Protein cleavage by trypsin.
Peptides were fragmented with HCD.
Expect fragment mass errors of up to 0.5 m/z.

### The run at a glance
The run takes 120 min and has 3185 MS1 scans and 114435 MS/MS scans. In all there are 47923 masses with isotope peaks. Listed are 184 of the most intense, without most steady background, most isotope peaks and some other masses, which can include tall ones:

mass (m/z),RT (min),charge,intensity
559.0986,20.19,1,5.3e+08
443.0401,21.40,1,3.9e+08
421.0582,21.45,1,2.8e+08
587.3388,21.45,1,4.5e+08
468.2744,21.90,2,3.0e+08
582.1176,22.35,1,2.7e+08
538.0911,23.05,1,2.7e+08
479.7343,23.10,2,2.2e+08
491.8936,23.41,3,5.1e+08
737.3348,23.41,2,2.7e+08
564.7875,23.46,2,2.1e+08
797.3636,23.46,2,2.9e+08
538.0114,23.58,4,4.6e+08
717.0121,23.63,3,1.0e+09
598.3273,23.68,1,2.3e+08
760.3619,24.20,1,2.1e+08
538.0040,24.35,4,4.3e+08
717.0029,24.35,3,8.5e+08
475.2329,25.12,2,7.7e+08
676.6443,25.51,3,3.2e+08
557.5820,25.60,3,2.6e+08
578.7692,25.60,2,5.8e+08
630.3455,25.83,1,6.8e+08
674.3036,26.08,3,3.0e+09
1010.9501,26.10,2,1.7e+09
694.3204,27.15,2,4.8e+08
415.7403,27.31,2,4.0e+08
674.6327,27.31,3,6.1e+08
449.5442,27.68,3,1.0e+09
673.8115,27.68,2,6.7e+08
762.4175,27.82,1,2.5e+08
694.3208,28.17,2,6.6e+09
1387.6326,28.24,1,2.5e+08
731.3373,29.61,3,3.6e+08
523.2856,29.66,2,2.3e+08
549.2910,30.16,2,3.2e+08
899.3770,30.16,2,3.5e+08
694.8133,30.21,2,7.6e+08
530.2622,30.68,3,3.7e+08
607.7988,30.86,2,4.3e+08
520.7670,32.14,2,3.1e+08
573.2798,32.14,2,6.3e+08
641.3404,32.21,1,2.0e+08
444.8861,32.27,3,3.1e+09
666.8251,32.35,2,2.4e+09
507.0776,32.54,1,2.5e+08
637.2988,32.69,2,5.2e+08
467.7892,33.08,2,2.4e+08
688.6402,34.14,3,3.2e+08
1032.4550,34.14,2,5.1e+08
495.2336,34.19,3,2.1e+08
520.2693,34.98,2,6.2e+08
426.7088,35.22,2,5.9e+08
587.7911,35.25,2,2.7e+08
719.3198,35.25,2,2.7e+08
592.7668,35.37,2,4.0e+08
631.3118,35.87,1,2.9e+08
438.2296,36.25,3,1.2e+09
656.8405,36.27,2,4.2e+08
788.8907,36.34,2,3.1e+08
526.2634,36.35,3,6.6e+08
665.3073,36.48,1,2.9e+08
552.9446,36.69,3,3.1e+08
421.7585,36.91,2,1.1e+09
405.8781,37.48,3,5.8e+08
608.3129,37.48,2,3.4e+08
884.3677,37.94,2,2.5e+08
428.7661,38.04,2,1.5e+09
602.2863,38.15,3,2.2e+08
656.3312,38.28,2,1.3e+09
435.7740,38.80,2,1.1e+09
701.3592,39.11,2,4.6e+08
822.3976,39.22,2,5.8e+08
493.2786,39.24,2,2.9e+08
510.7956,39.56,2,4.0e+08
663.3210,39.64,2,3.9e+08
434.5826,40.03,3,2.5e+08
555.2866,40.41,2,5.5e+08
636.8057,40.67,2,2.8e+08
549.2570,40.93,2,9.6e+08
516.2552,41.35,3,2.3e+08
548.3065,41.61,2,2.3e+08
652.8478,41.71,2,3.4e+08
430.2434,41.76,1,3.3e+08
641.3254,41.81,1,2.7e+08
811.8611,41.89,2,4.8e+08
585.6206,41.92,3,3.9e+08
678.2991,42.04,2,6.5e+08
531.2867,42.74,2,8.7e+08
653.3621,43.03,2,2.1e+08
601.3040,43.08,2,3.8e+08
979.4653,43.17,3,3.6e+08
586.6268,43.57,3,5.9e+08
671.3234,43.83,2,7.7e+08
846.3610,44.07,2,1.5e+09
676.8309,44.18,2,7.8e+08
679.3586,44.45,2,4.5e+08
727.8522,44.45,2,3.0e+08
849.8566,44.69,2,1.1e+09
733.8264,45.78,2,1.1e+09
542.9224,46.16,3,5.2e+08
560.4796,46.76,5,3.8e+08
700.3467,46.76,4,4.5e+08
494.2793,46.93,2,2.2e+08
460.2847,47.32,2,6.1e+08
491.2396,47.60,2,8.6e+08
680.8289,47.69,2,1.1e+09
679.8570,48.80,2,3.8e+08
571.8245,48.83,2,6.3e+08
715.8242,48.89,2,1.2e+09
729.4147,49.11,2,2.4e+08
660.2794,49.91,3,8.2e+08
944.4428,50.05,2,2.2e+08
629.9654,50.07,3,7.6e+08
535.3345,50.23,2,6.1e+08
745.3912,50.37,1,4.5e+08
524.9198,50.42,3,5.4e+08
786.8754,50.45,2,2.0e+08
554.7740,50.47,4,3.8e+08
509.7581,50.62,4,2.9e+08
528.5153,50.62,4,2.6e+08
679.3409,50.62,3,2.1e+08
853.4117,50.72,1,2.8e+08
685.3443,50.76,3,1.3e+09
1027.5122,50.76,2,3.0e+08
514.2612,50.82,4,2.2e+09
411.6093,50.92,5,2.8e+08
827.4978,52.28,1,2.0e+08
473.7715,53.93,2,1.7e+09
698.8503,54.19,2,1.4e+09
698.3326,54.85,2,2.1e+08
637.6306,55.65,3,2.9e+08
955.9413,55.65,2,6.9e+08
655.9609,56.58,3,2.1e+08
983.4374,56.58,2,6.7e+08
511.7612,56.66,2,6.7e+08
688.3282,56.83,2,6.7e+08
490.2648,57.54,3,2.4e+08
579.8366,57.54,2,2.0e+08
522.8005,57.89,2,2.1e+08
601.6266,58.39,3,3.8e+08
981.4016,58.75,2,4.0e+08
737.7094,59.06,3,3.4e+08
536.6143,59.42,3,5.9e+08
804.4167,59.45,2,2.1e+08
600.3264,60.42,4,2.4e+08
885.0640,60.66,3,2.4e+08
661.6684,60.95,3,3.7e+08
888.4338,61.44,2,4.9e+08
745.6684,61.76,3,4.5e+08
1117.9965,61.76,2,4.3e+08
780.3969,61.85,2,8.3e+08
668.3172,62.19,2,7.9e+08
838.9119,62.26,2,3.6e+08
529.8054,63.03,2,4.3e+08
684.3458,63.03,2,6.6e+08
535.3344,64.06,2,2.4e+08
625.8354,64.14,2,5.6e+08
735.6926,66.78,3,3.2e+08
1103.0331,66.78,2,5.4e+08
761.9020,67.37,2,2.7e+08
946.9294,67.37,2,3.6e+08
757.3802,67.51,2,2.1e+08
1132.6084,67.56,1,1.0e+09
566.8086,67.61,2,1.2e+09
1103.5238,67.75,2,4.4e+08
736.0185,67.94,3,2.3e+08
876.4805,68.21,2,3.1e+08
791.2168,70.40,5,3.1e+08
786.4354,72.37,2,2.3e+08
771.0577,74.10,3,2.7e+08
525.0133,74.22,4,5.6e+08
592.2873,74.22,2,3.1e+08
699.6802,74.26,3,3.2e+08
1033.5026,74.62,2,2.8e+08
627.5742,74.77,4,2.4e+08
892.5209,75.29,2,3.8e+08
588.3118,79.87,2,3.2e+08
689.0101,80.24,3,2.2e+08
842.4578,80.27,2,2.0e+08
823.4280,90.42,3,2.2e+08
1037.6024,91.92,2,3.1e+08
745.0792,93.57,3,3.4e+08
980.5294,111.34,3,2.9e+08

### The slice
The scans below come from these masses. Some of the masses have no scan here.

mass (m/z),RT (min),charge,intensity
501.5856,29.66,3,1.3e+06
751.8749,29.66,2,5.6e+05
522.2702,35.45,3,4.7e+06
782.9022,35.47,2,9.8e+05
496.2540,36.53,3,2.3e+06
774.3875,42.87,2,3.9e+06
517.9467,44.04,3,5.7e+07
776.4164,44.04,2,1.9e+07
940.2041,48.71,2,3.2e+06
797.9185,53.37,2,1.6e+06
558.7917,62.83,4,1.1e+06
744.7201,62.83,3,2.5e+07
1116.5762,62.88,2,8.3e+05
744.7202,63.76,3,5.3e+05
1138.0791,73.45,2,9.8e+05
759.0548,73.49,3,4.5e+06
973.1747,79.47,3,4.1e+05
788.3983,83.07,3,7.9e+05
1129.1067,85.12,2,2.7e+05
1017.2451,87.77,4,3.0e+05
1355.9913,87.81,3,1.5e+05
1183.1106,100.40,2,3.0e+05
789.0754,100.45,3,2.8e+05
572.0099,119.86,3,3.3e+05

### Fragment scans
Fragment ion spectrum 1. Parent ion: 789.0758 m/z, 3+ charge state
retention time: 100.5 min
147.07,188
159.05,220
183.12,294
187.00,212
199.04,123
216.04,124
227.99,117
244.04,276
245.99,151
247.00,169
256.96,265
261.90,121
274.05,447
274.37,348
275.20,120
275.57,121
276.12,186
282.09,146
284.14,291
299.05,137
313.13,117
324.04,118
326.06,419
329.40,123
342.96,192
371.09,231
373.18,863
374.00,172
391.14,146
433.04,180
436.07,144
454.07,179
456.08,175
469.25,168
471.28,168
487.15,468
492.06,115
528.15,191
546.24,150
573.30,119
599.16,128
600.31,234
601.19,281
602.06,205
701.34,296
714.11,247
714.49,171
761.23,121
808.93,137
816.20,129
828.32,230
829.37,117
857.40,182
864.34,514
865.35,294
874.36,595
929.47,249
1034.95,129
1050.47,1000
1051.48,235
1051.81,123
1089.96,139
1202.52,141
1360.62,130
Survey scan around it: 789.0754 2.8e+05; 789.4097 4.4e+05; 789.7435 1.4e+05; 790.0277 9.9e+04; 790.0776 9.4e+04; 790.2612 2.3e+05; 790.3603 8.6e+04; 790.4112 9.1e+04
Rank 1: LC(cam)PLDQFLNTISVYTLNPEK
Confidence: secure, 99%
Peak annotations: 147.07 -> y1, 244.04 -> y4^2, 245.99 -> a2, 274.05 -> b2, 276.12 -> y2, 371.09 -> b3, 373.18 -> y3, 374.00 -> y3 13C, 487.15 -> y4, 573.30 -> y10-H2O^2, 599.16 -> b5, 600.31 -> y5, 701.34 -> y6, 864.34 -> y7, 865.35 -> y7 13C, 874.36 -> b7, 1050.47 -> y9, 1051.48 -> y9 13C, 1202.52 -> b10, 1360.62 -> y12-H2O

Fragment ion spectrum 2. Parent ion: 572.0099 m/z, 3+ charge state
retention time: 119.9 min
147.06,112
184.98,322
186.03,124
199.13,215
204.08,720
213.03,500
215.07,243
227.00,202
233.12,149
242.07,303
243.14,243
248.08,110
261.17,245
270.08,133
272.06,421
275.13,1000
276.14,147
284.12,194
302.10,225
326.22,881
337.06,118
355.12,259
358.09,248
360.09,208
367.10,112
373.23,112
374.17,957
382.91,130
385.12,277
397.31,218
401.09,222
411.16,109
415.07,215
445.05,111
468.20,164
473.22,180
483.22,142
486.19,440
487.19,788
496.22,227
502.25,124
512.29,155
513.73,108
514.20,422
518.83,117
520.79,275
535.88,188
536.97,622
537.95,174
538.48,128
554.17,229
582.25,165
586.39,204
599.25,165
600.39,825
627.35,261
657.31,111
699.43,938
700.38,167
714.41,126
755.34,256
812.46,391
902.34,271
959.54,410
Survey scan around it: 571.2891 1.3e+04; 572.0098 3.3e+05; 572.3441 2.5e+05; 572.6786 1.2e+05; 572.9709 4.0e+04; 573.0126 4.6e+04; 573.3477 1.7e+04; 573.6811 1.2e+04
Rank 1: IEDGVLQFLVLLVAGK
Confidence: secure, 99%
Peak annotations: 147.06 -> y1, 204.08 -> y2, 215.07 -> a2, 275.13 -> y3, 358.09 -> b3, 374.17 -> y4, 415.07 -> b4, 487.19 -> y5, 496.22 -> b5-H2O, 514.20 -> b5, 599.25 -> a6, 600.39 -> y6, 627.35 -> b6, 699.43 -> y7, 700.38 -> y7 13C, 755.34 -> b7, 812.46 -> y8, 902.34 -> b8, 959.54 -> y9

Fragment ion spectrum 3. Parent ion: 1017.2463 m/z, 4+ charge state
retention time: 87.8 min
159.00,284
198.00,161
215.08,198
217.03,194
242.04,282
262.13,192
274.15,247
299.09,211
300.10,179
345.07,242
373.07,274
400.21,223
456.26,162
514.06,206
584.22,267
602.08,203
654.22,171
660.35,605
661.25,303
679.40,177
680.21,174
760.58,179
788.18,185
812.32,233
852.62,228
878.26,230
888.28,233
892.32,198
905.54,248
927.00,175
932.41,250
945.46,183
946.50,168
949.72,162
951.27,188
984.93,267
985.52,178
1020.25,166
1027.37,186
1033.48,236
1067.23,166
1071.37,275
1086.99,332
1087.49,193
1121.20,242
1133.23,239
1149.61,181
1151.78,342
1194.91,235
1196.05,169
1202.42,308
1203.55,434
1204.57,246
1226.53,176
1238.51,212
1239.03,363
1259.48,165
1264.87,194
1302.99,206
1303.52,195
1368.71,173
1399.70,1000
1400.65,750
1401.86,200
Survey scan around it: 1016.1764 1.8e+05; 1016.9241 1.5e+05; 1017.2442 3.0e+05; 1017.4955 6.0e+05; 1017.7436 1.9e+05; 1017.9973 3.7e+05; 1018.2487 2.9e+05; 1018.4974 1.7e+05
Rank 1: ALSQTTISWTPFQESSEYIISC(cam)HPVGIDEEPLQFR
Confidence: probable, 90%
Peak annotations: 159.00 -> immonium W, 400.21 -> b4, 584.22 -> b6-H2O, 660.35 -> y5, 661.25 -> y5 13C, 1033.48 -> y8, 1086.99 -> y18^2, 1133.23 -> b20-H2O^2, 1151.78 -> y19^2, 1203.55 -> y10, 1204.57 -> y10 13C, 1239.03 -> y21^2, 1303.52 -> y22^2, 1399.70 -> y12, 1400.65 -> y12 13C

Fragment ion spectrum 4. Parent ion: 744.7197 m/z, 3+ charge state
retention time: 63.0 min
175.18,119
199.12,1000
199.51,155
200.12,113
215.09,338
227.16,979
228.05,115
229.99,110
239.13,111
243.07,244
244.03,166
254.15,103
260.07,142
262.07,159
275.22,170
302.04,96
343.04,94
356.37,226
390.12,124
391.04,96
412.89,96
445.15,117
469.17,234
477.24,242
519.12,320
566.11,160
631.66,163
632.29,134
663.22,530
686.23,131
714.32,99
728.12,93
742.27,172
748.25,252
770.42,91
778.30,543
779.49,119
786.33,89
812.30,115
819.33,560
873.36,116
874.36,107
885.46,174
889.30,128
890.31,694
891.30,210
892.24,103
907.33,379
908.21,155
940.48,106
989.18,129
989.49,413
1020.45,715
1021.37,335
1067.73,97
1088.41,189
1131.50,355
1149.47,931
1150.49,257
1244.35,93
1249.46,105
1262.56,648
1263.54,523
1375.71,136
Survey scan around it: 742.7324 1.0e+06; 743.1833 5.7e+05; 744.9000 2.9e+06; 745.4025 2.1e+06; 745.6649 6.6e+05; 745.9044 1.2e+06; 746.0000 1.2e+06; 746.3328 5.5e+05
Rank 1: GLKPGVAYVVC(cam)VVAANDAGESR
Confidence: secure, 99%
Peak annotations: 175.18 -> y1, 199.12 -> b4^2, 227.16 -> b5^2, 260.07 -> y5^2, 262.07 -> y2, 519.12 -> y5, 748.25 -> y7, 786.33 -> b8, 819.33 -> y8, 885.46 -> b9, 890.31 -> y9, 891.30 -> y9 13C, 989.49 -> y10, 1020.45 -> b21-H2O^2, 1088.41 -> y11 or y21^2

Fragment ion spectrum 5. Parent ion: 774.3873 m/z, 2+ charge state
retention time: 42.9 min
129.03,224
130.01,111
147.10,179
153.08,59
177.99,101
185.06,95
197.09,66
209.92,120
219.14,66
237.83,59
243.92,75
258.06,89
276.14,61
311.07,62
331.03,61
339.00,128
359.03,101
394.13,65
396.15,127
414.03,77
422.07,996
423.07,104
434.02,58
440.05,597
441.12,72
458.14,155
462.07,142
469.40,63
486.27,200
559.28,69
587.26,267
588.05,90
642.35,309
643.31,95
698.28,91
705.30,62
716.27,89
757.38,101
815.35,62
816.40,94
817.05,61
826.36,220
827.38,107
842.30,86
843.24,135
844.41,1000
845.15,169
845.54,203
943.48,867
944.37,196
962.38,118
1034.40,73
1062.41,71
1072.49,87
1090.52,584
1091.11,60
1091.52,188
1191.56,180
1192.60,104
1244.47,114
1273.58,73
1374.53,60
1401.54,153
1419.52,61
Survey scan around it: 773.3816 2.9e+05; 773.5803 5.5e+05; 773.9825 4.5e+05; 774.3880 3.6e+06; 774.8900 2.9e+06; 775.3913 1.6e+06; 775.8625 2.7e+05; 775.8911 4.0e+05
Rank 1: (pyro)-QGSTTFVSDRPLEK
Confidence: secure, 99%
Peak annotations: 129.03 -> y1-H2O, 147.10 -> y1, 258.06 -> y2-H2O, 276.14 -> y2, 339.00 -> b4-H2O, 440.05 -> b5-H2O, 458.14 -> b5, 486.27 -> y4, 587.26 -> b6-H2O or y10-H2O^2, 642.35 -> y5, 643.31 -> y5 13C, 757.38 -> y6, 826.36 -> y7-H2O, 844.41 -> y7, 943.48 -> y8, 944.37 -> y8 13C, 1034.40 -> a10, 1062.41 -> b10, 1072.49 -> y9-H2O, 1090.52 -> y9, 1191.56 -> y10, 1192.60 -> y10 13C, 1401.54 -> b13

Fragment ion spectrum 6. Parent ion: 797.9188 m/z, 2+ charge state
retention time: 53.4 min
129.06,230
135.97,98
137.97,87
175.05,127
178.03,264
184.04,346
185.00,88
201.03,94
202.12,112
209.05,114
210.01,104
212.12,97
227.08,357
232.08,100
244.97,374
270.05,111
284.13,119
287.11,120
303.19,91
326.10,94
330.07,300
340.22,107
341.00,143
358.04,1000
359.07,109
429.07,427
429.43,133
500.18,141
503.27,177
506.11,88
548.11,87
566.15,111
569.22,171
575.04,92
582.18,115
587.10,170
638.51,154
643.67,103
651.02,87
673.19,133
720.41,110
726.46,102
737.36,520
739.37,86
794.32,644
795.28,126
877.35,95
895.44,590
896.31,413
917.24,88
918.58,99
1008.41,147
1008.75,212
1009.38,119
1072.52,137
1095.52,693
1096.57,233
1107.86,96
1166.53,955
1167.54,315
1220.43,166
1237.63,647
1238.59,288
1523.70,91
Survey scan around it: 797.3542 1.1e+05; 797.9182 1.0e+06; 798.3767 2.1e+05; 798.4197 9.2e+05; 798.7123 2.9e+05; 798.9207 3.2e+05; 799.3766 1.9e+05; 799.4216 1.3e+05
Rank 1: (carb)-SNLAASLTGPHSIAGR
Confidence: probable, 85%
Peak annotations: 175.05 -> y1, 227.08 -> b2-H2O, 232.08 -> y2, 244.97 -> b2, 303.19 -> y3, 330.07 -> a3, 340.22 -> b3-H2O, 341.00 -> b3-NH3, 358.04 -> b3, 359.07 -> b3 13C, 429.07 -> b4, 500.18 -> b5, 503.27 -> y5, 548.11 -> y11^2, 569.22 -> b6-H2O, 587.10 -> b6, 737.36 -> y7, 794.32 -> y8, 795.28 -> y8 13C, 877.35 -> y9-H2O, 895.44 -> y9, 896.31 -> y9 13C, 1008.41 -> y10, 1095.52 -> y11, 1096.57 -> y11 13C, 1166.53 -> y12, 1167.54 -> y12 13C, 1237.63 -> y13, 1238.59 -> y13 13C

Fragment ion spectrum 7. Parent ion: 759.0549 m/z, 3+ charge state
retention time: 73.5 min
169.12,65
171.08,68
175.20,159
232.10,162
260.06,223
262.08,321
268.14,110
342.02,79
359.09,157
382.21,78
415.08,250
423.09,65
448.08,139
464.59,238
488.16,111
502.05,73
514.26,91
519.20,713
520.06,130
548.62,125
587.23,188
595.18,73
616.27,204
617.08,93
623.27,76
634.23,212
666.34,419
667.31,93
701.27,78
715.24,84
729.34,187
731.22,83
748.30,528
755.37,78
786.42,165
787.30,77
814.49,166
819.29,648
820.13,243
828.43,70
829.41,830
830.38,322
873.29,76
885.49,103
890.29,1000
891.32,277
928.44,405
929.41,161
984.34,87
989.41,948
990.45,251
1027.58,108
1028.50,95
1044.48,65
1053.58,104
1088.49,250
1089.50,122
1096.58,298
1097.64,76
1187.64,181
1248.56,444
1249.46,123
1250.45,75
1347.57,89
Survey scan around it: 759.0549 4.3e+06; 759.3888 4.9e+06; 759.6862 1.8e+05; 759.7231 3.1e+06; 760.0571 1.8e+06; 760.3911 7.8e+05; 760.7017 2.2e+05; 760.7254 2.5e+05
Rank 1: (carb)-GLKPGVAYVVC(cam)VVAANDAGESR
Confidence: outside chance, 25%
Peak annotations: 175.20 -> y1, 260.06 -> y5^2, 262.08 -> y2, 342.02 -> b3, 448.08 -> y4, 514.26 -> b10^2, 519.20 -> y5, 520.06 -> y5 13C, 595.18 -> b6, 634.23 -> y6, 666.34 -> b7, 667.31 -> b7 13C, 729.34 -> b14^2, 731.22 -> y7-NH3, 748.30 -> y7, 755.37 -> b15-H2O^2, 819.29 -> y8, 820.13 -> y8 13C, 829.41 -> b8, 830.38 -> b8 13C, 873.29 -> y9-NH3, 890.29 -> y9 or y17^2, 928.44 -> b9, 929.41 -> b9 13C, 989.41 -> y10, 990.45 -> y10 13C, 1027.58 -> b10, 1088.49 -> y11, 1089.50 -> y11 13C, 1187.64 -> b11, 1248.56 -> y12, 1249.46 -> y12 13C, 1347.57 -> y13

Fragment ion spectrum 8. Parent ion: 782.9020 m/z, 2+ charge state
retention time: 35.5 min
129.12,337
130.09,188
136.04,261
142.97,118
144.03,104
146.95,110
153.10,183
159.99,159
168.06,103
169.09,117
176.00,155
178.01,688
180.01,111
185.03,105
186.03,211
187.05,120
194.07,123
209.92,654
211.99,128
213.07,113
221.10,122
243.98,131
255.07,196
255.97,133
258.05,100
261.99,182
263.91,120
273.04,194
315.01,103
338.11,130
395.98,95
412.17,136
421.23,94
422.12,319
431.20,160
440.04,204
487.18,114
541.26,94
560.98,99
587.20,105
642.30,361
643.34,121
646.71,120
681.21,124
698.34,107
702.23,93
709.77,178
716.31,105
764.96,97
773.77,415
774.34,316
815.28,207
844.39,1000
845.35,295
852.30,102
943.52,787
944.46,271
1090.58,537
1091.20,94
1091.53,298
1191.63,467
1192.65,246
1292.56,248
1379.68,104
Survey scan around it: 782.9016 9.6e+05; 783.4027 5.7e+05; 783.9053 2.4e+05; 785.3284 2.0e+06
Compared with scan 5, the neutral mass is about 17.03 Da heavier. Recurring here: that scan's y1, y5, y7, y8, y9 and y10.
Rank 1: QGSTTFVSDRPLEK
Confidence: secure, 99%
Peak annotations: 129.12 -> y1-H2O, 146.95 -> y1, 168.06 -> b2-H2O, 169.09 -> b2-NH3, 186.03 -> b2, 255.07 -> b3-H2O, 258.05 -> y2-H2O, 273.04 -> b3, 642.30 -> y5, 643.34 -> y5 13C, 646.71 -> y11^2, 709.77 -> b13^2 or y13-H2O^2, 773.77 -> precursor-H2O^2, 844.39 -> y7, 845.35 -> y7 13C, 943.52 -> y8, 944.46 -> y8 13C, 1090.58 -> y9, 1191.63 -> y10, 1192.65 -> y10 13C, 1292.56 -> y11, 1379.68 -> y12

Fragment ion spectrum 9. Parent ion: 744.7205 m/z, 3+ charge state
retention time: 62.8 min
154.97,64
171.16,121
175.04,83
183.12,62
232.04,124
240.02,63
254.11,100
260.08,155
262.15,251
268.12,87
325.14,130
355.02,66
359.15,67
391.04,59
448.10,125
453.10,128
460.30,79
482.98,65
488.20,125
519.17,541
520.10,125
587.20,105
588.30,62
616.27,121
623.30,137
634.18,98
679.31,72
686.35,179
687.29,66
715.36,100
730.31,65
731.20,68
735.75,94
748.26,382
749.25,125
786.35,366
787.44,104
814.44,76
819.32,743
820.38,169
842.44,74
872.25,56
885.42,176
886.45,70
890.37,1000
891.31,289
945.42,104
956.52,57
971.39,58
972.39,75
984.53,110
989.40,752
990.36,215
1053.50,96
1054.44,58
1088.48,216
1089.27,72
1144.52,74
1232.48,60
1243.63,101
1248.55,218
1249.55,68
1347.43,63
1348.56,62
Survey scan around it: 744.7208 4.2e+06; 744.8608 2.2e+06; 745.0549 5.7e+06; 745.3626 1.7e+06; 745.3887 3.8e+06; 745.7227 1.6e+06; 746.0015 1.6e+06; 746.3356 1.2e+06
Same precursor as scan 4 and at about the same time. Shared peaks include that scan's y1, y2, y5, y5^2, y7, y8, y9 and y10.
Rank 1: GLKPGVAYVVC(cam)VVAANDAGESR
Confidence: secure, 99%
Peak annotations: 171.16 -> b2, 175.04 -> y1, 260.08 -> y5^2, 262.15 -> y2, 391.04 -> y3, 448.10 -> y4, 453.10 -> b5, 519.17 -> y5, 520.10 -> y5 13C, 623.30 -> b7, 634.18 -> y6, 730.31 -> y7-H2O, 731.20 -> y7-NH3, 748.26 -> y7, 749.25 -> y7 13C, 786.35 -> b8, 787.44 -> b8 13C, 819.32 -> y8, 820.38 -> y8 13C, 872.25 -> y9-H2O, 885.42 -> b9, 886.45 -> b9 13C, 890.37 -> y9, 891.31 -> y9 13C, 956.52 -> a10, 971.39 -> y10-H2O, 972.39 -> y10-NH3, 984.53 -> b10, 989.40 -> y10, 990.36 -> y10 13C, 1088.48 -> y11, 1144.52 -> b11, 1243.63 -> b12, 1248.55 -> y12, 1249.55 -> y12 13C, 1347.43 -> y13, 1348.56 -> y13 13C

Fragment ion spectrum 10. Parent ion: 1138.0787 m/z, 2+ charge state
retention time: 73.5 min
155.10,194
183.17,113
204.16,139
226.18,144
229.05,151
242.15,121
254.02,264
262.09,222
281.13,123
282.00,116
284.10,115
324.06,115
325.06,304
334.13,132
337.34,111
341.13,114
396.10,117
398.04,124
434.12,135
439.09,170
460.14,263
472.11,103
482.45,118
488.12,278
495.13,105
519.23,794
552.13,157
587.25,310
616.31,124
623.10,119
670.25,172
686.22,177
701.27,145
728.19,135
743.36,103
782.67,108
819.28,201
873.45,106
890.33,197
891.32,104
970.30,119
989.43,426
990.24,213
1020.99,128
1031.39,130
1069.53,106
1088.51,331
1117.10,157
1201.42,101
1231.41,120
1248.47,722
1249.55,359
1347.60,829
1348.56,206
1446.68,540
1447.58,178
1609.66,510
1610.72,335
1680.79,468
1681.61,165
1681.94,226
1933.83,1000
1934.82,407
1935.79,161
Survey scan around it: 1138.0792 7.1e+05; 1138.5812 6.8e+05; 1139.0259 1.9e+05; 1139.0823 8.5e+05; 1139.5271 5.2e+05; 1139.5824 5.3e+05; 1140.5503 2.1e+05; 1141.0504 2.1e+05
Relative to scan 9, this peptide measures about 43.00 Da heavier. Recurring here: that scan's y2, y5, y8, y9, y10, y11, y12 and y13.
Rank 1: (carb)-GLKPGVAYVVC(cam)VVAANDAGESR
Confidence: favoured, 70%
Peak annotations: 262.09 -> y2, 324.06 -> b3-H2O, 325.06 -> b3-NH3, 439.09 -> b4, 519.23 -> y5, 819.28 -> y8, 890.33 -> y9, 891.32 -> y9 13C, 989.43 -> y10, 990.24 -> y10 13C, 1031.39 -> y20^2, 1088.51 -> y11, 1231.41 -> y12-NH3, 1248.47 -> y12, 1249.55 -> y12 13C, 1347.60 -> y13, 1348.56 -> y13 13C, 1446.68 -> y14, 1447.58 -> y14 13C, 1609.66 -> y15, 1610.72 -> y15 13C, 1680.79 -> y16, 1681.61 -> y16 13C, 1933.83 -> y19, 1934.82 -> y19 13C

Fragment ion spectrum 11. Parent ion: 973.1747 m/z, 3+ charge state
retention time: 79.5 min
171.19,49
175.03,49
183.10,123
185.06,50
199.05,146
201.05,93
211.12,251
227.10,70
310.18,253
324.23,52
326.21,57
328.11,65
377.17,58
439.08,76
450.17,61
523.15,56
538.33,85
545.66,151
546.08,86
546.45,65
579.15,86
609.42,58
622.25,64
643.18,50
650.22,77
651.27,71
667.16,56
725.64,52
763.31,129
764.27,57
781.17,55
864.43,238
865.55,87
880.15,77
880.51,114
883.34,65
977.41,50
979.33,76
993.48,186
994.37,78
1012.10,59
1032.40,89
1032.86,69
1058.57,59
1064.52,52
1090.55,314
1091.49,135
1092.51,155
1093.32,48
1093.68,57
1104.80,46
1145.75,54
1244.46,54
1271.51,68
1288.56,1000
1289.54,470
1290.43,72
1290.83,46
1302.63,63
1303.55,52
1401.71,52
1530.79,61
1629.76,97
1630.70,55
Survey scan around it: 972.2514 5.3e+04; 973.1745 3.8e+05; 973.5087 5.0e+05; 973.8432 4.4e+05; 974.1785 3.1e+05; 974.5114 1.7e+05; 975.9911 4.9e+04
Rank 1: DIPLVLVSGNHDVGNVPTPETIAEFQR
Confidence: secure, 99%
Peak annotations: 175.03 -> y1, 201.05 -> a2, 211.12 -> b2-H2O, 439.08 -> b4, 450.17 -> y3, 538.33 -> b5, 545.66 -> y9^2, 579.15 -> y4, 650.22 -> y5, 763.31 -> y6, 764.27 -> y6 13C, 864.43 -> y7, 865.55 -> y7 13C, 993.48 -> y8, 994.37 -> y8 13C, 1032.40 -> y19-NH3^2 or y19-H2O^2, 1090.55 -> y9, 1091.49 -> y9 13C, 1271.51 -> y11-NH3, 1288.56 -> y11, 1289.54 -> y11 13C, 1401.71 -> y26^2, 1530.79 -> b15, 1629.76 -> b16, 1630.70 -> b16 13C

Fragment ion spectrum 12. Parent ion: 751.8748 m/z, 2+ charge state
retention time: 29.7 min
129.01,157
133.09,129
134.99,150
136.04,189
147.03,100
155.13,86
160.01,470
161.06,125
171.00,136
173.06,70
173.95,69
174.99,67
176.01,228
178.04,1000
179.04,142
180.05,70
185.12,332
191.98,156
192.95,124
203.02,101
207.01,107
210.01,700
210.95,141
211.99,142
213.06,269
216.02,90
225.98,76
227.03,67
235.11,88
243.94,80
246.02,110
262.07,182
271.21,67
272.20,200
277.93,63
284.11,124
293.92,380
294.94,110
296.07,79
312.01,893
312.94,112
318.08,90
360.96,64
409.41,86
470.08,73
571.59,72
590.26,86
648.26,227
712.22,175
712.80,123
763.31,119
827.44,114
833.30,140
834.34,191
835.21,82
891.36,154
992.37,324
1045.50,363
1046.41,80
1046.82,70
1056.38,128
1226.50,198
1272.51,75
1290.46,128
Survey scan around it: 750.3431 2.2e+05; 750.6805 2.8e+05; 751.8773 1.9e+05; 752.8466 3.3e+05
Rank 1: LVAYTQDGVM(ox)HPR
Confidence: probable, 90%
Peak annotations: 136.04 -> immonium Y, 185.12 -> a2, 213.06 -> b2, 272.20 -> y2, 284.11 -> b3, 648.26 -> a6, 712.22 -> y6, 763.31 -> a7, 827.44 -> y7, 1056.38 -> y9, 1272.51 -> y11-H2O, 1290.46 -> y11

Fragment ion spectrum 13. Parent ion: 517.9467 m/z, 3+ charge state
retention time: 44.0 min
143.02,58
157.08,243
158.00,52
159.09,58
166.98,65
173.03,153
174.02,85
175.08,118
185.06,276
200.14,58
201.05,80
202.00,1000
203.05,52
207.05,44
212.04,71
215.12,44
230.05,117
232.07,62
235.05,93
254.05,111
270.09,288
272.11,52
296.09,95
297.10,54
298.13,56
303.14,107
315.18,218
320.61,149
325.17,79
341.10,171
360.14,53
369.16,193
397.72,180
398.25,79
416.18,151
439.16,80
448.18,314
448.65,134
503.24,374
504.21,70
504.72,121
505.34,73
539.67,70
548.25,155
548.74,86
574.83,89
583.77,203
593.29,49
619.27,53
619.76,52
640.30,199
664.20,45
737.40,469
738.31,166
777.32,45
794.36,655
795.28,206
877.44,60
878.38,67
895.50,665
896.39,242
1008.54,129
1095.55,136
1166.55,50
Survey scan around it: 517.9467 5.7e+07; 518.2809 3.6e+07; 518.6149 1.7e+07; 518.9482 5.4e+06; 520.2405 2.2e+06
Against scan 6, the neutral mass is about 43.00 Da lighter. Recurring here: that scan's y5, y7, y8, y9, y10, y11, y11^2 and y12. Shifted by that mass: scan 6's b2 to 202.00, b3 to 315.18.
Rank 1: SNLAASLTGPHSIAGR
Confidence: secure, 99%
Peak annotations: 157.08 -> y1-H2O, 175.08 -> y1, 185.06 -> b2-NH3, 202.00 -> b2, 215.12 -> y2-NH3, 232.07 -> y2, 298.13 -> b3-NH3, 303.14 -> y3, 315.18 -> b3, 320.61 -> y6^2, 369.16 -> b4-NH3 or y7^2, 397.72 -> y8^2, 416.18 -> y4, 448.18 -> y9^2, 503.24 -> y5, 504.21 -> y5 13C, 504.72 -> y10^2, 548.25 -> y11^2, 574.83 -> y12-H2O^2, 583.77 -> y12^2, 619.27 -> y13^2, 640.30 -> y6, 737.40 -> y7, 738.31 -> y7 13C, 777.32 -> y8-NH3, 794.36 -> y8, 795.28 -> y8 13C, 877.44 -> y9-H2O, 878.38 -> y9-NH3, 895.50 -> y9, 896.39 -> y9 13C, 1008.54 -> y10, 1095.55 -> y11, 1166.55 -> y12

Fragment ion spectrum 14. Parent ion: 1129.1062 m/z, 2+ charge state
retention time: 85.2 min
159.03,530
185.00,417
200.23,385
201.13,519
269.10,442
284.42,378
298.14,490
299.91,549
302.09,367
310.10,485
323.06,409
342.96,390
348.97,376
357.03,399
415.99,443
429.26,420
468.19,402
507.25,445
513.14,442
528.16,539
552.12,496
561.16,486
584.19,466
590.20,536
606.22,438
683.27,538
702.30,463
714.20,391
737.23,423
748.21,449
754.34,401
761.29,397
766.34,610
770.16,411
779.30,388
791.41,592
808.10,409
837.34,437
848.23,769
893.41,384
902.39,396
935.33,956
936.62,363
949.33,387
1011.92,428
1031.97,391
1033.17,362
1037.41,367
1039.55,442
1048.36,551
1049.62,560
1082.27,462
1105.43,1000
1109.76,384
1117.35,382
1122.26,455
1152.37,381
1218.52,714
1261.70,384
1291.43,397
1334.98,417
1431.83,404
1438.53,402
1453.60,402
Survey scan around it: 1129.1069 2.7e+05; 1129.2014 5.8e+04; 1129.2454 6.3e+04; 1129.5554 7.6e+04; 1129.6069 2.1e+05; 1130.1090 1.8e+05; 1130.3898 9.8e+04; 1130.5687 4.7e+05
Rank 1: AVLGENVIATALGLSGGGSQSDLK
Confidence: probable, 90%
Peak annotations: 323.06 -> b4-H2O, 584.19 -> b6, 590.20 -> y5, 683.27 -> b7, 779.30 -> b8-NH3, 791.41 -> y8, 837.34 -> y18^2, 848.23 -> y9, 935.33 -> y10, 1039.55 -> b11, 1048.36 -> y11, 1105.43 -> y12, 1218.52 -> y13

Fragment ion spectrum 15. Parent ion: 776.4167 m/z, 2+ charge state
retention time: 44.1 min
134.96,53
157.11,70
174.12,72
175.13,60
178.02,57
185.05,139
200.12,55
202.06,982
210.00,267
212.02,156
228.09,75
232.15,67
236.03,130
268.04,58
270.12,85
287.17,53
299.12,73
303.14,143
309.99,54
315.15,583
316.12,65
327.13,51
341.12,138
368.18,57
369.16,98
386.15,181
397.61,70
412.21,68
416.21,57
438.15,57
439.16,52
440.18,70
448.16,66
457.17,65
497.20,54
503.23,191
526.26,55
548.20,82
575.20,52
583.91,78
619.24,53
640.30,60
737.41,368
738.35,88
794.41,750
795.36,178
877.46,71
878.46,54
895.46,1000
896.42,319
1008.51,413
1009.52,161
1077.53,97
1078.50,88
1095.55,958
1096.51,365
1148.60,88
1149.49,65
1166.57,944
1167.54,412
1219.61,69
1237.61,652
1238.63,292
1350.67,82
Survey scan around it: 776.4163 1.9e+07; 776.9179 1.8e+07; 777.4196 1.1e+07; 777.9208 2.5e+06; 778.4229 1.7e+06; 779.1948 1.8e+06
The same neutral mass as scan 13, at another charge and at about the same time. The peaks in common include scan 13's y9, y9^2, y10, y11, y11^2, y12, y12^2 and y13^2.
Rank 1: SNLAASLTGPHSIAGR
Confidence: secure, 99%
Peak annotations: 157.11 -> y1-H2O, 174.12 -> a2, 175.13 -> y1, 185.05 -> b2-NH3, 202.06 -> b2, 232.15 -> y2, 287.17 -> a3, 303.14 -> y3, 315.15 -> b3, 368.18 -> b4-H2O, 369.16 -> b4-NH3, 386.15 -> b4, 397.61 -> y8^2, 416.21 -> y4, 440.18 -> b5-NH3, 448.16 -> y9^2, 457.17 -> b5, 503.23 -> y5, 526.26 -> b6-H2O, 548.20 -> y11^2, 583.91 -> y12^2, 619.24 -> y13^2, 737.41 -> y7, 738.35 -> y7 13C, 794.41 -> y8, 795.36 -> y8 13C, 877.46 -> y9-H2O, 895.46 -> y9, 896.42 -> y9 13C, 1008.51 -> y10, 1009.52 -> y10 13C, 1077.53 -> y11-H2O, 1095.55 -> y11, 1096.51 -> y11 13C, 1148.60 -> y12-H2O, 1166.57 -> y12, 1167.54 -> y12 13C, 1219.61 -> y13-H2O, 1237.61 -> y13, 1238.63 -> y13 13C, 1350.67 -> y14

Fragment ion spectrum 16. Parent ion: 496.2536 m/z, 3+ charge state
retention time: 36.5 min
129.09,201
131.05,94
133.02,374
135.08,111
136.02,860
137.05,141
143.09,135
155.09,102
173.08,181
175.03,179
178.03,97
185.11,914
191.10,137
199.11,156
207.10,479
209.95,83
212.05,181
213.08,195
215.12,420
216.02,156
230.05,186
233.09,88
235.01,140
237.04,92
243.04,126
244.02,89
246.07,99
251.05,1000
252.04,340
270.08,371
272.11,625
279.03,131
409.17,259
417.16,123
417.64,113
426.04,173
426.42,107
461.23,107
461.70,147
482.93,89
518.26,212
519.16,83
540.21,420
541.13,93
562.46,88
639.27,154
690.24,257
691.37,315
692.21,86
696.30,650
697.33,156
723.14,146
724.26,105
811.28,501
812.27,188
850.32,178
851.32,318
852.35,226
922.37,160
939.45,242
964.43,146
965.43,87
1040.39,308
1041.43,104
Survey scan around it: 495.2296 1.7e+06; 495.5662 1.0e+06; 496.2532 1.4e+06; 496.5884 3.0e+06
Relative to scan 12, the neutral mass is about 16.00 Da lighter. Shared peaks include that scan's b2 and y2. Shifted by that mass: that scan's y6 to 696.30, y7 to 811.28, y9 to 1040.39.
Rank 1: LVAYTQDGVMHPR
Confidence: secure, 99%
Peak annotations: 136.02 -> immonium Y, 175.03 -> y1, 185.11 -> a2, 213.08 -> b2, 272.11 -> y2, 409.17 -> y3, 540.21 -> y4, 541.13 -> y4 13C, 639.27 -> y5, 696.30 -> y6, 697.33 -> y6 13C, 811.28 -> y7, 812.27 -> y7 13C, 922.37 -> y8-NH3, 939.45 -> y8, 1040.39 -> y9, 1041.43 -> y9 13C

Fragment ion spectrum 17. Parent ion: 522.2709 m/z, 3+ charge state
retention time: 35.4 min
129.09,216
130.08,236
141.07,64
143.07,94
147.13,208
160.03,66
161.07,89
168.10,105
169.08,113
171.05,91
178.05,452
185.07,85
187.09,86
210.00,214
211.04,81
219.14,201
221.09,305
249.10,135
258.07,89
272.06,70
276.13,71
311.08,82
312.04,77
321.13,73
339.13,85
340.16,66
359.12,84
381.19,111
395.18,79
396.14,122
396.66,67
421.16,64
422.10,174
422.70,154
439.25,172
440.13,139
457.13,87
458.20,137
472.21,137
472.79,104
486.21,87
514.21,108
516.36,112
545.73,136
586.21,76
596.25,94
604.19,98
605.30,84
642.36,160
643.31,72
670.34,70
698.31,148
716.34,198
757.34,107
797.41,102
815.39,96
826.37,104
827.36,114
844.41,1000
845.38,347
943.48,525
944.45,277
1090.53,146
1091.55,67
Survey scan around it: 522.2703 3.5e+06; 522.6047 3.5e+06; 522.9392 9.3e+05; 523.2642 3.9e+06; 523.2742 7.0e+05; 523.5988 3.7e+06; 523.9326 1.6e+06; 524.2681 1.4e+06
Same neutral mass as scan 8, at another charge and at about the same time. Recurring here: that scan's y1, y5, y7, y8 and y9.
Rank 1: QGSTTFVSDRPLEK
Confidence: secure, 99%
Peak annotations: 129.09 -> y1-H2O, 130.08 -> y1-NH3, 147.13 -> y1, 168.10 -> b2-H2O, 258.07 -> y2-H2O, 276.13 -> y2, 422.70 -> y7^2, 457.13 -> b5-H2O, 458.20 -> b5-NH3, 472.21 -> y8^2, 486.21 -> y4, 516.36 -> precursor-H2O^3, 545.73 -> y9^2, 596.25 -> y10^2, 604.19 -> b6-H2O, 642.36 -> y5, 643.31 -> y5 13C, 757.34 -> y6, 826.37 -> y7-H2O, 827.36 -> y7-NH3, 844.41 -> y7, 845.38 -> y7 13C, 943.48 -> y8, 944.45 -> y8 13C, 1090.53 -> y9, 1091.55 -> y9 13C

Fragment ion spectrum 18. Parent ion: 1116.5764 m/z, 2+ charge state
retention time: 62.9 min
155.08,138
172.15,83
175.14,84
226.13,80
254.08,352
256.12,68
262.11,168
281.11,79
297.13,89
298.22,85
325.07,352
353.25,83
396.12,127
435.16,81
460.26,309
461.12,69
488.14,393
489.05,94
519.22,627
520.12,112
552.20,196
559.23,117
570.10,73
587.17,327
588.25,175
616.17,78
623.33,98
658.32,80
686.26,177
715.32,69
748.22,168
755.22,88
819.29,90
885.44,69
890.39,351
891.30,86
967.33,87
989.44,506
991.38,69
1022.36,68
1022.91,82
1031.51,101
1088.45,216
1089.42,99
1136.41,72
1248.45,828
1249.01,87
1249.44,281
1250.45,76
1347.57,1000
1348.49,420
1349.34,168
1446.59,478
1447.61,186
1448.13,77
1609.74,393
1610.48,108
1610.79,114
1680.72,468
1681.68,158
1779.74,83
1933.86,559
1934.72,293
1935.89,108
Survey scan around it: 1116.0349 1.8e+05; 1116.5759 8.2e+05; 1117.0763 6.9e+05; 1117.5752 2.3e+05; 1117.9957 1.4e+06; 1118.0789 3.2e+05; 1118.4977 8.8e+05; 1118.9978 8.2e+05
Same neutral mass as scan 4, at another charge and at about the same time. The peaks in common include scan 4's b9, y1, y2, y5, y7, y8, y9 and y10.
Rank 1: GLKPGVAYVVC(cam)VVAANDAGESR
Confidence: secure, 99%
Peak annotations: 175.14 -> y1, 262.11 -> y2, 281.11 -> b3-H2O, 396.12 -> b4, 435.16 -> b5-H2O, 519.22 -> y5, 520.12 -> y5 13C, 552.20 -> b6, 616.17 -> y6-H2O, 623.33 -> b7, 748.22 -> y7, 819.29 -> y8, 885.44 -> b9, 890.39 -> y9, 891.30 -> y9 13C, 989.44 -> y10, 1022.36 -> y20-H2O^2, 1031.51 -> y20^2, 1088.45 -> y11, 1089.42 -> y11 13C, 1248.45 -> y12, 1347.57 -> y13, 1348.49 -> y13 13C, 1446.59 -> y14, 1447.61 -> y14 13C, 1609.74 -> y15, 1680.72 -> y16, 1681.68 -> y16 13C, 1779.74 -> y17, 1933.86 -> y19, 1934.72 -> y19 13C

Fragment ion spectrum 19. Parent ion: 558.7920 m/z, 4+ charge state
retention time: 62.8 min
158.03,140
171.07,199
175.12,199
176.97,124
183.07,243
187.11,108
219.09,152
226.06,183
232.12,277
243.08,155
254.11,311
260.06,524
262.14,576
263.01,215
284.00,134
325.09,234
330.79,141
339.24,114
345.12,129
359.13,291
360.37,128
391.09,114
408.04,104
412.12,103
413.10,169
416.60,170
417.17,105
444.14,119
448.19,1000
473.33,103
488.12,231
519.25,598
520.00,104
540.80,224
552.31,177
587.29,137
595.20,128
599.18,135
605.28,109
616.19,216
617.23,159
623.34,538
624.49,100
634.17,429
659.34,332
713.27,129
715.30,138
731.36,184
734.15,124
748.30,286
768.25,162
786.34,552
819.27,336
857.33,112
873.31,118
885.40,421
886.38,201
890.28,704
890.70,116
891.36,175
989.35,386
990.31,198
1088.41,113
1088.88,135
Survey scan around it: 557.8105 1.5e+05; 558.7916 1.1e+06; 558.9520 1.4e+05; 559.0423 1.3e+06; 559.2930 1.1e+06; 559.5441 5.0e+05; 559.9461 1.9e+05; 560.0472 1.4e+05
Same neutral mass as scan 18, at another charge and at about the same time. Shared peaks include that scan's b9, y1, y2, y5, y7, y8, y9 and y10.
Rank 1: GLKPGVAYVVC(cam)VVAANDAGESR
Confidence: secure, 99%
Peak annotations: 158.03 -> y1-NH3, 171.07 -> b2, 175.12 -> y1, 260.06 -> y5^2, 262.14 -> y2, 391.09 -> y3, 448.19 -> y4, 519.25 -> y5, 552.31 -> b6, 623.34 -> b7, 624.49 -> b7 13C, 634.17 -> y6, 748.30 -> y7, 786.34 -> b8, 819.27 -> y8, 857.33 -> b17^2, 873.31 -> y9-NH3, 885.40 -> b9, 886.38 -> b9 13C, 890.28 -> y9, 890.70 -> y17^2, 989.35 -> y10, 990.31 -> y10 13C, 1088.41 -> y11 or y21^2

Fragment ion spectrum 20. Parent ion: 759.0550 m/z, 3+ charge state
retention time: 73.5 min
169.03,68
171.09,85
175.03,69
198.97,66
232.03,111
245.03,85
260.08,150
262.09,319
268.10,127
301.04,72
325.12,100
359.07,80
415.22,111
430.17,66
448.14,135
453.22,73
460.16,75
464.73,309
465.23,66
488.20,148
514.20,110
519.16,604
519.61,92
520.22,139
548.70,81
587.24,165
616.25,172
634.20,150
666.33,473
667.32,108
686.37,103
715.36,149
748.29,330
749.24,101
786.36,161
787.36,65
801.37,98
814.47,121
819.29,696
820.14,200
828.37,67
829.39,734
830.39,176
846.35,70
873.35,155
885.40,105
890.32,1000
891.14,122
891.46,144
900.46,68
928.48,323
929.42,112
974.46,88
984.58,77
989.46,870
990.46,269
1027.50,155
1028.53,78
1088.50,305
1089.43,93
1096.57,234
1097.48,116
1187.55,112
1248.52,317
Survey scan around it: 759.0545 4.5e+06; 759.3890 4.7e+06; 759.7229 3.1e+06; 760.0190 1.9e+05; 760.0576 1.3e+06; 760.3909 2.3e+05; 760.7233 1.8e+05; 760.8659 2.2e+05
Rank 1: unidentified

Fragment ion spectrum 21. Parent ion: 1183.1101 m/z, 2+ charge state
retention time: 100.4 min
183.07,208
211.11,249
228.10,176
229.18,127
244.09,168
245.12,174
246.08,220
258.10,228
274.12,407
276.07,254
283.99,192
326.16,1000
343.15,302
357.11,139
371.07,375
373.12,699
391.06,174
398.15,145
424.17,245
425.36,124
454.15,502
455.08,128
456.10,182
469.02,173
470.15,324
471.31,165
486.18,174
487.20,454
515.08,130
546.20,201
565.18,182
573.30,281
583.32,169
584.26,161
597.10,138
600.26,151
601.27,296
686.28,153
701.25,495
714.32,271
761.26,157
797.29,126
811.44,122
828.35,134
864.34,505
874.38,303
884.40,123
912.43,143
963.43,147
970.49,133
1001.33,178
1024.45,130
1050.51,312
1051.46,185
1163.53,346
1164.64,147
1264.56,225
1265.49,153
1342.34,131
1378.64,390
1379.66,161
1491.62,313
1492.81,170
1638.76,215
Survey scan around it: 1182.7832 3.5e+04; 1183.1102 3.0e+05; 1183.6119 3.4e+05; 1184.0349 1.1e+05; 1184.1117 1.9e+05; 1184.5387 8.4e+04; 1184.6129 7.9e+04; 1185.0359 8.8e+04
Same neutral mass as scan 1, in a different charge state and at about the same time. Shared peaks include scan 1's b7, y2, y3, y4, y5, y6, y7 and y9.
Rank 1: LC(cam)PLDQFLNTISVYTLNPEK
Confidence: secure, 99%
Peak annotations: 246.08 -> a2, 258.10 -> y2-H2O, 274.12 -> b2, 276.07 -> y2, 343.15 -> a3, 371.07 -> b3, 373.12 -> y3, 456.10 -> a4, 470.15 -> y4-NH3, 487.20 -> y4, 583.32 -> y5-NH3, 600.26 -> y5, 701.25 -> y6, 864.34 -> y7, 874.38 -> b7, 884.40 -> y15^2, 963.43 -> y8, 970.49 -> b8-NH3, 1050.51 -> y9, 1051.46 -> y9 13C, 1163.53 -> y10, 1164.64 -> y10 13C, 1264.56 -> y11, 1265.49 -> y11 13C, 1378.64 -> y12, 1379.66 -> y12 13C, 1491.62 -> y13, 1492.81 -> y13 13C, 1638.76 -> y14

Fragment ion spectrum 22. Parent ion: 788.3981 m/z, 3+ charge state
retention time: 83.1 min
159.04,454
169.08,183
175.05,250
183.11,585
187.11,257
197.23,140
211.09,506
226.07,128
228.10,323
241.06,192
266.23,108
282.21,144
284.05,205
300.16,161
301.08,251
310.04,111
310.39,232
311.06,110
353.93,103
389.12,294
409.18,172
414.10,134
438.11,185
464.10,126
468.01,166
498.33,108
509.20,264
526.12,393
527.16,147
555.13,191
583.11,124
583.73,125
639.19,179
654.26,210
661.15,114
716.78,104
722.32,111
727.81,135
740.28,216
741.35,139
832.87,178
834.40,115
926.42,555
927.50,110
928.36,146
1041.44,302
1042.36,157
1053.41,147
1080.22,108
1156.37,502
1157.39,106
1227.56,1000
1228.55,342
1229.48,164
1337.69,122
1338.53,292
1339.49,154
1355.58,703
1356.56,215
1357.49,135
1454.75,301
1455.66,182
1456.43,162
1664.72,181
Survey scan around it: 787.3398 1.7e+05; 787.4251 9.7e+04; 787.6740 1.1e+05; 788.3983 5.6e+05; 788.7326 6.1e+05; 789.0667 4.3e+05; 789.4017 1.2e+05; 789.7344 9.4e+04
Rank 1: GELNWVPLVQADDWTLHVDR
Confidence: secure, 99%
Peak annotations: 159.04 -> immonium W, 169.08 -> b2-H2O, 175.05 -> y1, 187.11 -> b2, 282.21 -> b3-H2O, 300.16 -> b3, 389.12 -> y3, 414.10 -> b4, 509.20 -> y4-NH3, 526.12 -> y4, 527.16 -> y4 13C, 639.19 -> y5, 722.32 -> y6-H2O, 727.81 -> y12^2, 740.28 -> y6, 832.87 -> y14^2, 926.42 -> y7, 927.50 -> y7 13C, 1041.44 -> y8, 1042.36 -> y8 13C, 1080.22 -> y18-H2O^2, 1156.37 -> y9, 1157.39 -> y9 13C, 1227.56 -> y10, 1228.55 -> y10 13C, 1338.53 -> y11-NH3, 1339.49 -> y11-NH3 13C, 1355.58 -> y11, 1356.56 -> y11 13C, 1454.75 -> y12, 1455.66 -> y12 13C, 1664.72 -> y14

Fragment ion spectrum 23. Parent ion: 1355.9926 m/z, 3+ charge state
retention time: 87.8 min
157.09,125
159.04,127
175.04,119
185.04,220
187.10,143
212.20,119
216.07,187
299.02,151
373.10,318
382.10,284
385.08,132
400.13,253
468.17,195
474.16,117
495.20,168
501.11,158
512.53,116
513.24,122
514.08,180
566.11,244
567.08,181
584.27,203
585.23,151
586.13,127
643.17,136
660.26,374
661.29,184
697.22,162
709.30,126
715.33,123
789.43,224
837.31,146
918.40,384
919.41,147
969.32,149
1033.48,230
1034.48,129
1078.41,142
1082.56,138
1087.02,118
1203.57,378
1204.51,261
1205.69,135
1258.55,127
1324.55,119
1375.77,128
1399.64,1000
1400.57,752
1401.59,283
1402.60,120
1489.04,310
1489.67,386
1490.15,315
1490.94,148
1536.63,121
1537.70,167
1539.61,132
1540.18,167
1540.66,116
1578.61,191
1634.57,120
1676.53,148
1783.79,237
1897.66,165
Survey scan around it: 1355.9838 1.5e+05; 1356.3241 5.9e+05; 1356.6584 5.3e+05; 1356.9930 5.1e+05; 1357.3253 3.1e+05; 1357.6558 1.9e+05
The same neutral mass as scan 3, in a different charge state and at about the same time. The peaks in common include scan 3's b4, y5, y8, y10, y12 and y18^2.
Rank 1: ALSQTTISWTPFQESSEYIISC(cam)HPVGIDEEPLQFR
Confidence: secure, 99%
Peak annotations: 157.09 -> a2 or y1-H2O, 159.04 -> immonium W, 175.04 -> y1, 185.04 -> b2, 382.10 -> b4-H2O, 400.13 -> b4, 501.11 -> b5, 584.27 -> b6-H2O, 660.26 -> y5, 661.29 -> y5 13C, 715.33 -> b7, 789.43 -> y6, 918.40 -> y7, 919.41 -> y7 13C, 1033.48 -> y8, 1034.48 -> y8 13C, 1087.02 -> y18^2, 1203.57 -> y10, 1204.51 -> y10 13C, 1399.64 -> y12, 1400.57 -> y12 13C, 1489.67 -> y25^2, 1536.63 -> y13, 1540.18 -> y26^2, 1676.53 -> y28^2, 1783.79 -> y15, 1897.66 -> y32^2

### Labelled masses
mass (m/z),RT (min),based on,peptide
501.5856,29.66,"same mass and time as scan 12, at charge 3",LVAYTQDGVM(ox)HPR
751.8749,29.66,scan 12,LVAYTQDGVM(ox)HPR
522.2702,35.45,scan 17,QGSTTFVSDRPLEK
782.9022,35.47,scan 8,QGSTTFVSDRPLEK
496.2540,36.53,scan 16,LVAYTQDGVMHPR
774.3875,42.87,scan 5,(pyro)-QGSTTFVSDRPLEK
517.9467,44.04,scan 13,SNLAASLTGPHSIAGR
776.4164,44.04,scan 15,SNLAASLTGPHSIAGR
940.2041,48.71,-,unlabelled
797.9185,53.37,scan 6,(carb)-SNLAASLTGPHSIAGR
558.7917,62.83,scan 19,GLKPGVAYVVC(cam)VVAANDAGESR
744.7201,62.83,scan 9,GLKPGVAYVVC(cam)VVAANDAGESR
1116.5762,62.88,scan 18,GLKPGVAYVVC(cam)VVAANDAGESR
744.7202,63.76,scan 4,GLKPGVAYVVC(cam)VVAANDAGESR
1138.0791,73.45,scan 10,(carb)-GLKPGVAYVVC(cam)VVAANDAGESR (uncertain)
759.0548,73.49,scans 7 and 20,(carb)-GLKPGVAYVVC(cam)VVAANDAGESR (only a guess)
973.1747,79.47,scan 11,DIPLVLVSGNHDVGNVPTPETIAEFQR
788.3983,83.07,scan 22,GELNWVPLVQADDWTLHVDR
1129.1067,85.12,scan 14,AVLGENVIATALGLSGGGSQSDLK
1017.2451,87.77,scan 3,ALSQTTISWTPFQESSEYIISC(cam)HPVGIDEEPLQFR
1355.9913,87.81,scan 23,ALSQTTISWTPFQESSEYIISC(cam)HPVGIDEEPLQFR
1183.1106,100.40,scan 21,LC(cam)PLDQFLNTISVYTLNPEK
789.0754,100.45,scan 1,LC(cam)PLDQFLNTISVYTLNPEK
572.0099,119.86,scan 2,IEDGVLQFLVLLVAGK